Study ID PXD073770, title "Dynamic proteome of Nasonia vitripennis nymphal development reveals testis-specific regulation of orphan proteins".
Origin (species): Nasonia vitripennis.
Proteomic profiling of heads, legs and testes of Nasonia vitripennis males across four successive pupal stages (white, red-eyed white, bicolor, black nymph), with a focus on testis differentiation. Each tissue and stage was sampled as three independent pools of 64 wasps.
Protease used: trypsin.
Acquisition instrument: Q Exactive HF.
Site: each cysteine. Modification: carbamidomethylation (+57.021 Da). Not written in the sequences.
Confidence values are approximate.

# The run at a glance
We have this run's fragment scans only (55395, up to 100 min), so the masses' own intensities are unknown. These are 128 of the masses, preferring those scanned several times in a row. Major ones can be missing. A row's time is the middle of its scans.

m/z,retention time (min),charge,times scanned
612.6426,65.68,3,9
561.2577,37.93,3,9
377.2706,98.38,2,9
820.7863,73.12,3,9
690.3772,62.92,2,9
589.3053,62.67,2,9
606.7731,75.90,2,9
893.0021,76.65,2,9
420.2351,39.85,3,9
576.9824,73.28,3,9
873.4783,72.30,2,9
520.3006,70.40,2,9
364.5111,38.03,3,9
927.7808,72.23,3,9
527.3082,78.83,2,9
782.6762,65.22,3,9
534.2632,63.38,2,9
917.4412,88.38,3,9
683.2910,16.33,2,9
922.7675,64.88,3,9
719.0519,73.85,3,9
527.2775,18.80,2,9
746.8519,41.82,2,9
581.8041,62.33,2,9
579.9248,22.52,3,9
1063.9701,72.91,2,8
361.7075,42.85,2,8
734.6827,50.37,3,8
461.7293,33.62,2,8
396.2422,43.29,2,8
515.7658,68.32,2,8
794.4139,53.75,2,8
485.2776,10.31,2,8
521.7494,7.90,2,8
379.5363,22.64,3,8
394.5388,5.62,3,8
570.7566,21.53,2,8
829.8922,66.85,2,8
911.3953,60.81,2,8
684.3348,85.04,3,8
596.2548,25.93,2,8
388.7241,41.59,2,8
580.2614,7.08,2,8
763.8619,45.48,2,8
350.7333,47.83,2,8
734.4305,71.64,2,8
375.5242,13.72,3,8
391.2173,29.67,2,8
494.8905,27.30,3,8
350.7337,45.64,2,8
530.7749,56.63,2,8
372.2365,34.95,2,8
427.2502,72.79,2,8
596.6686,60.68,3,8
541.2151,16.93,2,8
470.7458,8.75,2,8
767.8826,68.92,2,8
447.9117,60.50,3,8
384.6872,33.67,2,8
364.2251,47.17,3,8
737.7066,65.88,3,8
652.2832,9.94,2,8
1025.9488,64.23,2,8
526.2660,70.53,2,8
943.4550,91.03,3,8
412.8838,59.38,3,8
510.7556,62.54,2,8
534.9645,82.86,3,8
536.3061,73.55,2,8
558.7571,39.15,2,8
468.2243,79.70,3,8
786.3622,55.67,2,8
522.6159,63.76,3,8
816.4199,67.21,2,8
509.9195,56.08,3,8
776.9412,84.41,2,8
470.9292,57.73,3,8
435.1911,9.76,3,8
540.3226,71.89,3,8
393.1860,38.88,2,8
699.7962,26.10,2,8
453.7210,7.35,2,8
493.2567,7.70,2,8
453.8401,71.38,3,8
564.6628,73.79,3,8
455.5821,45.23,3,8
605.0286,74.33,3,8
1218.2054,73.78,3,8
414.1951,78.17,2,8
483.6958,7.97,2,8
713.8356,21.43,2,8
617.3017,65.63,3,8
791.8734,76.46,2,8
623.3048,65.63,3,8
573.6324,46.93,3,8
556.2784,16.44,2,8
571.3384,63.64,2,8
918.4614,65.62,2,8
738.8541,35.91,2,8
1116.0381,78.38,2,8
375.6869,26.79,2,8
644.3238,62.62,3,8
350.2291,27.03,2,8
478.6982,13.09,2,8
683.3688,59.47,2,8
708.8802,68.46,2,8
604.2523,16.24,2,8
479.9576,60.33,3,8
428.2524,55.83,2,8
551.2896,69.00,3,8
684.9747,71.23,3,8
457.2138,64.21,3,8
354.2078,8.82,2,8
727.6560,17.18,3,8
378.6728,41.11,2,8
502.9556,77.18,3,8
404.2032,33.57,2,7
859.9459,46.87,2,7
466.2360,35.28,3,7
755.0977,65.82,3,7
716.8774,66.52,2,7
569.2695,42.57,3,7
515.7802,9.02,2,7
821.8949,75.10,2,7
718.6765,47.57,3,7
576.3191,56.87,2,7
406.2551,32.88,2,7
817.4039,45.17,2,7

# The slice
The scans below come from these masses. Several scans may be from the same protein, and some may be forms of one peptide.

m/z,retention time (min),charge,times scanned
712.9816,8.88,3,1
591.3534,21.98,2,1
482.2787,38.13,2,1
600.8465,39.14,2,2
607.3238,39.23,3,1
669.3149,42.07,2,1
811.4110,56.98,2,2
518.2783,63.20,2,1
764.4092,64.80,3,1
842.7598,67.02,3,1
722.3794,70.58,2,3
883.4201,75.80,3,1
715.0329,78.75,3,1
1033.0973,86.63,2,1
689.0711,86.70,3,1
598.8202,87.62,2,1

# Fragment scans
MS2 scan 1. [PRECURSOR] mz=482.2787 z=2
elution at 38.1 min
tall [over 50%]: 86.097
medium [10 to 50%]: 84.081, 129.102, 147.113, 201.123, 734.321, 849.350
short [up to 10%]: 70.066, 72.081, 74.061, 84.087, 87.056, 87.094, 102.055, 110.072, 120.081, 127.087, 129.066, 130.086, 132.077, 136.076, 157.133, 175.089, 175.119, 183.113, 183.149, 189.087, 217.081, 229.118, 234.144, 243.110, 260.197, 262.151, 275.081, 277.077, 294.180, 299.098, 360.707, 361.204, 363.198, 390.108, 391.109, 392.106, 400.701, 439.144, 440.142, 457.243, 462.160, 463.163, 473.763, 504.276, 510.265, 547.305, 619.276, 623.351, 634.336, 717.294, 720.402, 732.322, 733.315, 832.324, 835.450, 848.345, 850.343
Best hit: KIFDAEIK (weak, 45%); or something else (weak, 55%)
Source protein: Uncharacterized protein (100114497, A0A7M7QAD2), if the peptide is right
Peak identities: imm(K-NH3) = 84.081 | imm(L/I) = 86.097 | imm(E) = 102.055 | imm(F) = 120.081 | y1-H2O = 129.102 | y1-NH3 = 130.086 | y1 = 147.113 | y2 = 260.197 | p-NH3²⁺ = 473.763 | b4 = 504.276 | y7 = 835.450

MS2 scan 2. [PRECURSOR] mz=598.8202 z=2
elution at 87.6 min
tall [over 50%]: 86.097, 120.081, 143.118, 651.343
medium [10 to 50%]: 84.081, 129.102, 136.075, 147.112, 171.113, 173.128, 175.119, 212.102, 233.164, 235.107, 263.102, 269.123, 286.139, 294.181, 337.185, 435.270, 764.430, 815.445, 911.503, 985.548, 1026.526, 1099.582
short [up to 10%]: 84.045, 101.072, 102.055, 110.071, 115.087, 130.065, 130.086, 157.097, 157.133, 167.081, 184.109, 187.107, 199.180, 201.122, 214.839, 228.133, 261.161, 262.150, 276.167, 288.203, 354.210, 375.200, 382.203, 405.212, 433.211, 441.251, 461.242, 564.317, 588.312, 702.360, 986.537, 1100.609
Best hit: GLDFISEFLR (very strong, 99%)
Source protein: Glycolipid transfer protein domain-containing protein (100678115, A0A7M7GEG9)
Peak identities: imm(E-H2O) = 84.045 | imm(L/I) = 86.097 | imm(E) = 102.055 | imm(F) = 120.081 | a2 = 143.118 | b2 = 171.113 | int. IS-CO = 173.128 | y1 = 175.119 | int. IS = 201.122 | int. FI-CO = 233.164 | int. DF-CO = 235.107 | int. FI = 261.161 | int. DF = 263.102 | b3 = 286.139 | y2 = 288.203 | a4 = 405.212 | b4 = 433.211 | y3 = 435.270 | y4 = 564.317 | y5 = 651.343 | y6 = 764.430 | y7 = 911.503 | y8 = 1026.526

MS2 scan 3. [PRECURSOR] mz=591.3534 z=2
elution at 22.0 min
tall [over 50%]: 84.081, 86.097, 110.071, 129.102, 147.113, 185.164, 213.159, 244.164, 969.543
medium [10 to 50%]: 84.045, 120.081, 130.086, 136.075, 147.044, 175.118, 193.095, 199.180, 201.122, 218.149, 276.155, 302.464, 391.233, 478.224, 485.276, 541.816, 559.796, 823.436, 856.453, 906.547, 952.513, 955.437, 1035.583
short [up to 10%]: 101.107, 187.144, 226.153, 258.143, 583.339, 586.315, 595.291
Best hit: VLLNRPVNEK (very strong, 99%)
Source protein: Nitroreductase domain-containing protein (100122307, A0A7M7IS59)
Peak identities: imm(E-H2O) = 84.045 | imm(K-NH3) = 84.081 | imm(L/I) = 86.097 | imm(K) = 101.107 | y1-H2O = 129.102 | y1-NH3 = 130.086 | y1 = 147.113 | a2 = 185.164 | b2 = 213.159 | y2-H2O = 258.143 | y2 = 276.155 | y8²⁺ = 485.276 | y9²⁺ = 541.816 | y5 = 586.315 | y7 = 856.453 | b8 = 906.547 | y8-NH3 = 952.513 | y8 = 969.543 | b9 = 1035.583

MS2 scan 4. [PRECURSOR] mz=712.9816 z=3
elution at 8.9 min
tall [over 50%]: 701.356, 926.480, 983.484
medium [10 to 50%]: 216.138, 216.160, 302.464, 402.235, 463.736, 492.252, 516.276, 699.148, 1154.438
Best hit: HQSGGGENDGSGAGPQGQGGPASK (weak, 60%); or something else (weak, 40%)
Source protein: Striatin N-terminal domain-containing protein (A0A7M7LUL4), if the peptide is right
Peak identities: y2-H2O = 216.138 | y4 = 402.235 | y10²⁺ = 463.736 | y11²⁺ = 492.252 | y6 = 516.276 | y8 = 701.356 | y10 = 926.480 | y11 = 983.484 | b13 = 1154.438

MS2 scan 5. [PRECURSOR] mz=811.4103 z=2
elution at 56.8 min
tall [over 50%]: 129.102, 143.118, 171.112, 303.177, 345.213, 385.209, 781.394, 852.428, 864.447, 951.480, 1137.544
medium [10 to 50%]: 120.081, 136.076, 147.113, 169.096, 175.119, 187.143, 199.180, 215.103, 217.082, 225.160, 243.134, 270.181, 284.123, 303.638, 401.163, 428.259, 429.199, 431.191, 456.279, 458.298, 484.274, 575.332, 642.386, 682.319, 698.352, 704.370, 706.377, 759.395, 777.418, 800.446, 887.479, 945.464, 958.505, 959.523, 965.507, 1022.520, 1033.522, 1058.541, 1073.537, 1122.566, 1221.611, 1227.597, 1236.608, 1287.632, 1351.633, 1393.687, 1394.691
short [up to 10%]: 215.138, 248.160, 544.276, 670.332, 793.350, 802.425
Best hit: GIVDVDASSATM(+15.99)LPTK selected as M+1 (very strong, 99%)
Source protein: Cysteine and histidine-rich domain-containing protein (A0A7M6UVB2)
Peak identities: y1-H2O = 129.102 | a2 = 143.118 | y1 = 147.113 | b2 = 171.112 | int. VD = 215.103 | y2 = 248.160 | b3 = 270.181 | y3 = 345.213 | b4 = 385.209 | int. DVDA = 401.163 | int. VDVD = 429.199 | a5 = 456.279 | y4 = 458.298 | b5 = 484.274 | b7 = 670.332 | y6 = 706.377 | y7-H2O = 759.395 | y7 = 777.418 | y8-CH4SO = 800.446 | y8 = 864.447 | y9-CH4SO = 887.479 | y9 = 951.480 | y10 = 1022.520 | y11 = 1137.544 | y12 = 1236.608 | y13-CH4SO = 1287.632 | y13 = 1351.633

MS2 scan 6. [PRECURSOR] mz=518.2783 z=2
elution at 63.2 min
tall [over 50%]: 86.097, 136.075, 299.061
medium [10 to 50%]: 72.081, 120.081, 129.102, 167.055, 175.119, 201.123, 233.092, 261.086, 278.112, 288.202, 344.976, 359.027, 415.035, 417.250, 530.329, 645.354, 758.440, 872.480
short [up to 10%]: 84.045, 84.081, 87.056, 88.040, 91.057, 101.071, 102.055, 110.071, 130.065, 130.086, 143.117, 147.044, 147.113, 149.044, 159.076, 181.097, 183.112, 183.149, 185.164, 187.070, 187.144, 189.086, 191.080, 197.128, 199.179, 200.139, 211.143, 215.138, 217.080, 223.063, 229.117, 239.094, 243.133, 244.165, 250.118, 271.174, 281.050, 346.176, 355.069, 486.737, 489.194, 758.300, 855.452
Best hit: YNLDIELR (very strong, 99%)
Source protein: Cysteine and histidine-rich domain-containing protein (A0A7M6UVB2)
Peak identities: imm(E-H2O) = 84.045 | imm(L/I) = 86.097 | imm(N) = 87.056 | imm(D) = 88.040 | imm(E) = 102.055 | imm(Y) = 136.075 | y1 = 175.119 | int. LD-CO = 201.123 | int. IE-CO = 215.138 | int. LD = 229.117 | int. IE = 243.133 | a2 = 250.118 | b2-NH3 = 261.086 | y2-NH3 = 271.174 | b2 = 278.112 | y2 = 288.202 | b4-NH3 = 489.194 | y4 = 530.329 | y5 = 645.354 | y6 = 758.440 | y7-NH3 = 855.452 | y7 = 872.480

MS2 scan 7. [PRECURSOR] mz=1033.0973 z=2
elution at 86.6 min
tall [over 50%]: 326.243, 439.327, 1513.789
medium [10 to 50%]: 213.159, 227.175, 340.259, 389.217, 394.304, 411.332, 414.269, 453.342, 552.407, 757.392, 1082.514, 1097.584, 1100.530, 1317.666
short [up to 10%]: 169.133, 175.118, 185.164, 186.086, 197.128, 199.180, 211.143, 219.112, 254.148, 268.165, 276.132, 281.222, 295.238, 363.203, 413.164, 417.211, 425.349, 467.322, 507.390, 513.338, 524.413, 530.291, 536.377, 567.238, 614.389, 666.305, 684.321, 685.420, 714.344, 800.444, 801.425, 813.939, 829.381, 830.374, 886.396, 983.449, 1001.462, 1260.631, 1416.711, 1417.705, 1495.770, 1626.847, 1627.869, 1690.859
Best hit: LVLLLPVGYPAEDATVPGLK (very strong, 99%)
Source protein: Nitroreductase domain-containing protein (100122307, A0A7M7IS59)
Peak identities: int. PV-CO = 169.133 | a2 = 185.164 | int. PV = 197.128 | int. LL-CO = 199.180 | int. LP = 211.143 | b2 = 213.159 | int. LL = 227.175 | int. PVG = 254.148 | int. PGL = 268.165 | b3 = 326.243 | int. LLL = 340.259 | a4 = 411.332 | int. PAED = 413.164 | y4 = 414.269 | int. PVGY = 417.211 | b4 = 439.327 | y5 = 513.338 | a5 = 524.413 | b5 = 552.407 | y6 = 614.389 | y7 = 685.420 | y15²⁺ = 757.392 | y8 = 800.444 | y16²⁺ = 813.939 | y11 = 1097.584 | y12 = 1260.631 | y13 = 1317.666 | y14 = 1416.711 | y14 iso1 = 1417.705 | y15-H2O = 1495.770 | y15 = 1513.789 | y16 = 1626.847

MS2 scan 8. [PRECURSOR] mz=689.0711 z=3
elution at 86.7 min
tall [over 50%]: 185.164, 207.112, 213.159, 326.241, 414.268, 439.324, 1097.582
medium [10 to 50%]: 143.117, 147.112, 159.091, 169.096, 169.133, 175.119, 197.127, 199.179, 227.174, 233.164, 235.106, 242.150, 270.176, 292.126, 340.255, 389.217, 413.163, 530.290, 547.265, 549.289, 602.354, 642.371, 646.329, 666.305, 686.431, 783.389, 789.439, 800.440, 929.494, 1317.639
The same neutral mass as scan 7, at another charge and at about the same time. Recurring here: that scan's b2, b3, b4, y4, y8, y11 and y13.
Best hit: LVLLLPVGYPAEDATVPGLK (strong, 90%)
Source protein: Nitroreductase domain-containing protein (100122307, A0A7M7IS59)
Peak identities: y1 = 147.112 | int. PA = 169.096 | int. PV-CO = 169.133 | a2 = 185.164 | int. PV = 197.127 | int. LL-CO = 199.179 | b2 = 213.159 | int. LL = 227.174 | b3 = 326.241 | int. LLL = 340.255 | int. PAED = 413.163 | y4 = 414.268 | b4 = 439.324 | y11²⁺ = 549.289 | y8 = 800.440 | y9 = 929.494 | y11 = 1097.582 | y13 = 1317.639

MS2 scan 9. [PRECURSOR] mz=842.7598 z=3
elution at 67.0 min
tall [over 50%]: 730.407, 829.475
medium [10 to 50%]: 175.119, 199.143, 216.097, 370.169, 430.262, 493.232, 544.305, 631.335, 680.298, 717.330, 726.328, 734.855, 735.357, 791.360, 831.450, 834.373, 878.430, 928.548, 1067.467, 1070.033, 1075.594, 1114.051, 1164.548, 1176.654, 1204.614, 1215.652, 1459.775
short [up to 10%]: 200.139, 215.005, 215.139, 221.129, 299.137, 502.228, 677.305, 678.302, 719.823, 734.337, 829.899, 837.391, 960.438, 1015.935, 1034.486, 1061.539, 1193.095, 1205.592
Best hit: AAGTSPSGAHTEPWTFVVVSNPSVK (very strong, 99%)
Source protein: Nitroreductase domain-containing protein (100122307, A0A7M7IS59)
Peak identities: int. VV = 199.143 | int. SGA = 216.097 | b5-H2O = 370.169 | y4 = 430.262 | y5 = 544.305 | y6 = 631.335 | b15-H2O²⁺ = 717.330 | b15²⁺ = 726.328 | y7 = 730.407 | y8 = 829.475 | b10 = 837.391 | y9 = 928.548 | y20-NH3²⁺ = 1061.539 | b12 = 1067.467 | y20²⁺ = 1070.033 | y10 = 1075.594 | y11 = 1176.654 | y13 = 1459.775

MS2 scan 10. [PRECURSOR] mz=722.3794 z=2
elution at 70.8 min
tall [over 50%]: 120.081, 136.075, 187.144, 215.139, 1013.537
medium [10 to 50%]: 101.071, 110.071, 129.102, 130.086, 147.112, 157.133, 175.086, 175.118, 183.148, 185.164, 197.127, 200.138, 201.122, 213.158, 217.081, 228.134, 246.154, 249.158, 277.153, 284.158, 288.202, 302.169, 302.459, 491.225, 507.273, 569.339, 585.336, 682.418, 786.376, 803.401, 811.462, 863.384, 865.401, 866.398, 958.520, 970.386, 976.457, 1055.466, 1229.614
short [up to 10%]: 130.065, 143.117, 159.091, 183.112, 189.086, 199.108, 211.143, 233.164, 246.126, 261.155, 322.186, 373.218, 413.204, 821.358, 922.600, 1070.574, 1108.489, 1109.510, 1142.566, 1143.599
Best hit: IDQEFEIPVPTR (strong, 90%)
Source protein: AAA+ ATPase domain-containing protein (A0A7M7Q6I8)
Peak identities: imm(Q) = 101.071 | imm(F) = 120.081 | y1 = 175.118 | a2 = 201.122 | y3 = 373.218 | y5 = 569.339 | y6 = 682.418 | y7 = 811.462 | y8 = 958.520

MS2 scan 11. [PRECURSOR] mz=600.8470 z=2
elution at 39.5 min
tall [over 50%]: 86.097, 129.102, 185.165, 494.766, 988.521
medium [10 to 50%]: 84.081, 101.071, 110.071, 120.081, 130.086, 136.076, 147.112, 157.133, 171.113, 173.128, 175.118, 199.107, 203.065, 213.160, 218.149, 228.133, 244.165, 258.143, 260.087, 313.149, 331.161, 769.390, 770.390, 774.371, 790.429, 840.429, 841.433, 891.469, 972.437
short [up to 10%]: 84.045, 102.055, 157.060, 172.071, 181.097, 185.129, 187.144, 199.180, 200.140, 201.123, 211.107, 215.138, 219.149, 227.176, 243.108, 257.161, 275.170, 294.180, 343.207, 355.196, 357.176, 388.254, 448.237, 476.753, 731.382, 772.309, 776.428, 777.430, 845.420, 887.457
Best hit: LVPTTQLTEAK (very strong, 99%)
Source protein: glycogenin glucosyltransferase (A0A7M7QBT3)
Peak identities: imm(E-H2O) = 84.045 | imm(K-NH3) = 84.081 | imm(L/I) = 86.097 | imm(Q) = 101.071 | imm(E) = 102.055 | y1-H2O = 129.102 | y1-NH3 = 130.086 | y1 = 147.112 | int. PT-CO = 171.113 | int. PT-H2O = 181.097 | a2 = 185.165 | int. LT-CO = 187.144 | int. PT = 199.107 | y2-H2O = 200.140 | y2-NH3 = 201.123 | b2 = 213.160 | int. LT = 215.138 | y2 = 218.149 | int. TTQ-H2O = 313.149 | int. TTQ = 331.161 | y4 = 448.237 | y9²⁺ = 494.766 | y7 = 790.429 | y8 = 891.469 | y9 = 988.521

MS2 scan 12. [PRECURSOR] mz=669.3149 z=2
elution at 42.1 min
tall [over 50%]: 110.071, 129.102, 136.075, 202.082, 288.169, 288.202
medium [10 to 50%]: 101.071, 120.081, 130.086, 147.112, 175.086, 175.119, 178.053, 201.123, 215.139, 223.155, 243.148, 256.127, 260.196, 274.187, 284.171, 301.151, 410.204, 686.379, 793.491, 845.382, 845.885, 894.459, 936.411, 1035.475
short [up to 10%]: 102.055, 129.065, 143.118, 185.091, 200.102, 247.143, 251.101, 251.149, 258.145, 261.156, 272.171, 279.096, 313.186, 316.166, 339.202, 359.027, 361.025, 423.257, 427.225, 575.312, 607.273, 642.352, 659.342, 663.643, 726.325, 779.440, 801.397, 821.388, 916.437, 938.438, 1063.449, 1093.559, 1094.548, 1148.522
Best hit: no reliable match
Several fragments fit a peptide of similar m/z: SNVVDDMVQSNK/2 at m/z 668.31, with y1 = 147.112 | b2 = 202.082 | y2 = 261.156 | b3 = 301.151 | y5 = 575.312 | y7 = 821.388 | y8 = 936.411 | y9 = 1035.475

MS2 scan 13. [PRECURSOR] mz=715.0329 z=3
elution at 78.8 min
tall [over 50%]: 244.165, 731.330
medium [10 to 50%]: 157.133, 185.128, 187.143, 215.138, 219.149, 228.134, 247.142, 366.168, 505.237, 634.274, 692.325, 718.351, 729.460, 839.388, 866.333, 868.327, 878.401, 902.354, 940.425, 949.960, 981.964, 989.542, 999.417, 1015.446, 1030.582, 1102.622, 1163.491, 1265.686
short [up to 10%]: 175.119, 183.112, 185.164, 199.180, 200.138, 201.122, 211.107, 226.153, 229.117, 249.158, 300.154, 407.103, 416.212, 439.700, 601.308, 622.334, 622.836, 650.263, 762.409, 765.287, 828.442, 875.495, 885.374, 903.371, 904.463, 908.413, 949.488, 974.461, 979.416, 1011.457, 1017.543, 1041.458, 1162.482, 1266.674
Best hit: LNPVHLTVDLYFPEENSR (strong, 90%)
Source protein: Cysteine and histidine-rich domain-containing protein (A0A7M6UVB2)
Peak identities: y1 = 175.119 | a2 = 200.138 | b2-NH3 = 211.107 | b2 = 228.134 | y6²⁺ = 366.168 | y7²⁺ = 439.700 | y4 = 505.237 | y5 = 634.274 | y6 = 731.330 | y7 = 878.401 | y16-NH3²⁺ = 949.960 | b9 = 989.542 | y8 = 1041.458 | b10 = 1102.622 | b11 = 1265.686
Probable co-eluting peptide: KIGDDYFCYITDCMDPK/3 at m/z 714.31, with y2 = 244.165 | y5 = 650.263 | b6 = 692.325 | y6 = 765.287 | b7 = 839.388 | y7 = 866.333 | y8 = 979.416 | b8 = 999.417 | b9 = 1162.482

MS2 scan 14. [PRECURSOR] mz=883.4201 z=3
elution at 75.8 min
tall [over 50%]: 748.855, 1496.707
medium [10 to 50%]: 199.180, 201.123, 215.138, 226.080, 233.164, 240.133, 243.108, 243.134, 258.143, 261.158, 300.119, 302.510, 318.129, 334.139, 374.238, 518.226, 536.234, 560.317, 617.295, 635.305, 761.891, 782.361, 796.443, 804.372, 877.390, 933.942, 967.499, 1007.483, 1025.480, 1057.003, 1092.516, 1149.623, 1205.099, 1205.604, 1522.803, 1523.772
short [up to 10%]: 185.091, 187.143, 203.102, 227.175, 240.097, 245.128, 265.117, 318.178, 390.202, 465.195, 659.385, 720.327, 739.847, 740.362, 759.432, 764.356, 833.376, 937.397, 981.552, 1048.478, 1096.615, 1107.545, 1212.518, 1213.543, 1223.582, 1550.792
Best hit: TTDFAVFLEQPGCSQGNHVWVQK (very strong, 99%)
Source protein: Cysteine and histidine-rich domain-containing protein (A0A7M6UVB2)
Peak identities: b2-H2O = 185.091 | b2 = 203.102 | int. LE-CO = 215.138 | int. FL-CO = 233.164 | int. LE = 243.134 | y2-NH3 = 258.143 | int. FL = 261.158 | b3-H2O = 300.119 | b3 = 318.129 | int. FAV = 318.178 | int. DFA = 334.139 | y3 = 374.238 | int. FLE = 390.202 | b4 = 465.195 | b5-H2O = 518.226 | b5 = 536.234 | y4 = 560.317 | b6-H2O = 617.295 | b6 = 635.305 | y5 = 659.385 | y13-H2O²⁺ = 739.847 | y13²⁺ = 748.855 | b7-H2O = 764.356 | b7 = 782.361 | y6 = 796.443 | y14-NH3²⁺ = 804.372 | y16²⁺ = 933.942 | y8 = 967.499 | y17²⁺ = 1007.483 | y18²⁺ = 1057.003 | y19²⁺ = 1092.516 | y21²⁺ = 1223.582 | y13 = 1496.707

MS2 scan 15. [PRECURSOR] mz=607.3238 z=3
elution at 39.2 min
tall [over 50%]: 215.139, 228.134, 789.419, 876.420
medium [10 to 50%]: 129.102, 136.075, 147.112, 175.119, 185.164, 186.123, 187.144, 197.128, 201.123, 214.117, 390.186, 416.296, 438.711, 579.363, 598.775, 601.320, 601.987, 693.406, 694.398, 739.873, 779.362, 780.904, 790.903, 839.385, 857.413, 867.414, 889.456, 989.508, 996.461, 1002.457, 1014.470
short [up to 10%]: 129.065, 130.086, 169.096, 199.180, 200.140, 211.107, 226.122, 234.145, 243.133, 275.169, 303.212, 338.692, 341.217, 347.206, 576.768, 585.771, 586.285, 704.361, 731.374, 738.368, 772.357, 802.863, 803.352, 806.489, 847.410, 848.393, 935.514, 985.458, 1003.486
Best hit: EIVEREEEINYLKR (very strong, 99%)
Source protein: Nitroreductase domain-containing protein (100122307, A0A7M7IS59)
Peak identities: imm(Y) = 136.075 | y1 = 175.119 | y3-NH3²⁺ = 200.140 | a2 = 215.139 | int. IN = 228.134 | b2 = 243.133 | y2 = 303.212 | y5-NH3²⁺ = 338.692 | y5²⁺ = 347.206 | y3 = 416.296 | y4 = 579.363 | p-H2O³⁺ = 601.320 | y5 = 693.406 | y11-NH3²⁺ = 731.374 | b6-H2O = 738.368 | y11²⁺ = 739.873 | y12-NH3²⁺ = 780.904 | y12²⁺ = 789.419 | y6 = 806.489 | b7-H2O = 867.414 | y7 = 935.514 | b8-H2O = 996.461 | b8 = 1014.470

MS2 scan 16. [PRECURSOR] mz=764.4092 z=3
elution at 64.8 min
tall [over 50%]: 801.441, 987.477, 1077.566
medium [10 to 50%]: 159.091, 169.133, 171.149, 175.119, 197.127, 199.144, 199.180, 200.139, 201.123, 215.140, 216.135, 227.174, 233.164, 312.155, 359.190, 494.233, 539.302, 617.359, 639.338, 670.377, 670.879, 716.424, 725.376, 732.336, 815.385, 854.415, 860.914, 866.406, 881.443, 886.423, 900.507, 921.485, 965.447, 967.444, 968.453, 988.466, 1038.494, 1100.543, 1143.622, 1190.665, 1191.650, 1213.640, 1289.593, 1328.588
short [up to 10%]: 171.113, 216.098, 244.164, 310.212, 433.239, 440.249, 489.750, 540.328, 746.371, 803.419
Best hit: ALVFHPTDPVLITASDDHTLK selected as M+1 (strong, 90%)
Source protein: Striatin N-terminal domain-containing protein (A0A7M7LUL4)
Peak identities: int. PVL = 310.212 | int. DPV = 312.155 | b9²⁺ = 489.750 | y9²⁺ = 494.233 | y7 = 815.385 | b8 = 881.443 | y8 = 886.423 | y17-H2O²⁺ = 921.485 | y9 = 987.477 | b10 = 1077.566 | y10 = 1100.543 | b11 = 1190.665 | y11 = 1213.640

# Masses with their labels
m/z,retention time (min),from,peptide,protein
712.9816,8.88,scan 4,HQSGGGENDGSGAGPQGQGGPASK (uncertain),"Striatin N-terminal domain-containing protein (A0A7M7LUL4), if the peptide is right"
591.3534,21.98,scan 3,VLLNRPVNEK,Nitroreductase domain-containing protein (A0A7M7IS59)
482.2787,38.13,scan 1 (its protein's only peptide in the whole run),KIFDAEIK (only a guess),"Uncharacterized protein (A0A7M7QAD2), if the peptide is right (rests on one peptide)"
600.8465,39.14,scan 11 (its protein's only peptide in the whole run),LVPTTQLTEAK,glycogenin glucosyltransferase (A0A7M7QBT3) (rests on one peptide)
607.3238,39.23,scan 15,EIVEREEEINYLKR,Nitroreductase domain-containing protein (A0A7M7IS59)
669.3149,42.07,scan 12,not assigned,-
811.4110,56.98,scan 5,GIVDVDASSATM(+15.99)LPTK selected as M+1,Cysteine and histidine-rich domain-containing protein (A0A7M6UVB2)
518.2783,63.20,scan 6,YNLDIELR,Cysteine and histidine-rich domain-containing protein (A0A7M6UVB2)
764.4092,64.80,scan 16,ALVFHPTDPVLITASDDHTLK selected as M+1,Striatin N-terminal domain-containing protein (A0A7M7LUL4)
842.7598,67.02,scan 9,AAGTSPSGAHTEPWTFVVVSNPSVK,Nitroreductase domain-containing protein (A0A7M7IS59)
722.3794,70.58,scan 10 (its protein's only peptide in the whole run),IDQEFEIPVPTR,AAA+ ATPase domain-containing protein (A0A7M7Q6I8) (rests on one peptide)
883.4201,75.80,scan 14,TTDFAVFLEQPGCSQGNHVWVQK,Cysteine and histidine-rich domain-containing protein (A0A7M6UVB2)
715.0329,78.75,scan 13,LNPVHLTVDLYFPEENSR,Cysteine and histidine-rich domain-containing protein (A0A7M6UVB2)
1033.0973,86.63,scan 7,LVLLLPVGYPAEDATVPGLK,Nitroreductase domain-containing protein (A0A7M7IS59)
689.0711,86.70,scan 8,LVLLLPVGYPAEDATVPGLK,Nitroreductase domain-containing protein (A0A7M7IS59)
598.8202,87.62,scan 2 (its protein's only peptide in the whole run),GLDFISEFLR,Glycolipid transfer protein domain-containing protein (A0A7M7GEG9) (rests on one peptide)

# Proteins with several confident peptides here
- Scans 3, 7, 8, 9 and 15: 4 peptides of Nitroreductase domain-containing protein (100122307, A0A7M7IS59). These scans cover residues 135-159, 164-177 and 262-291 of its 303 residues.
- Scans 5, 6, 13 and 14: 4 peptides of Cysteine and histidine-rich domain-containing protein (A0A7M6UVB2). These scans cover residues 192-214 and 252-293 of its 340 residues.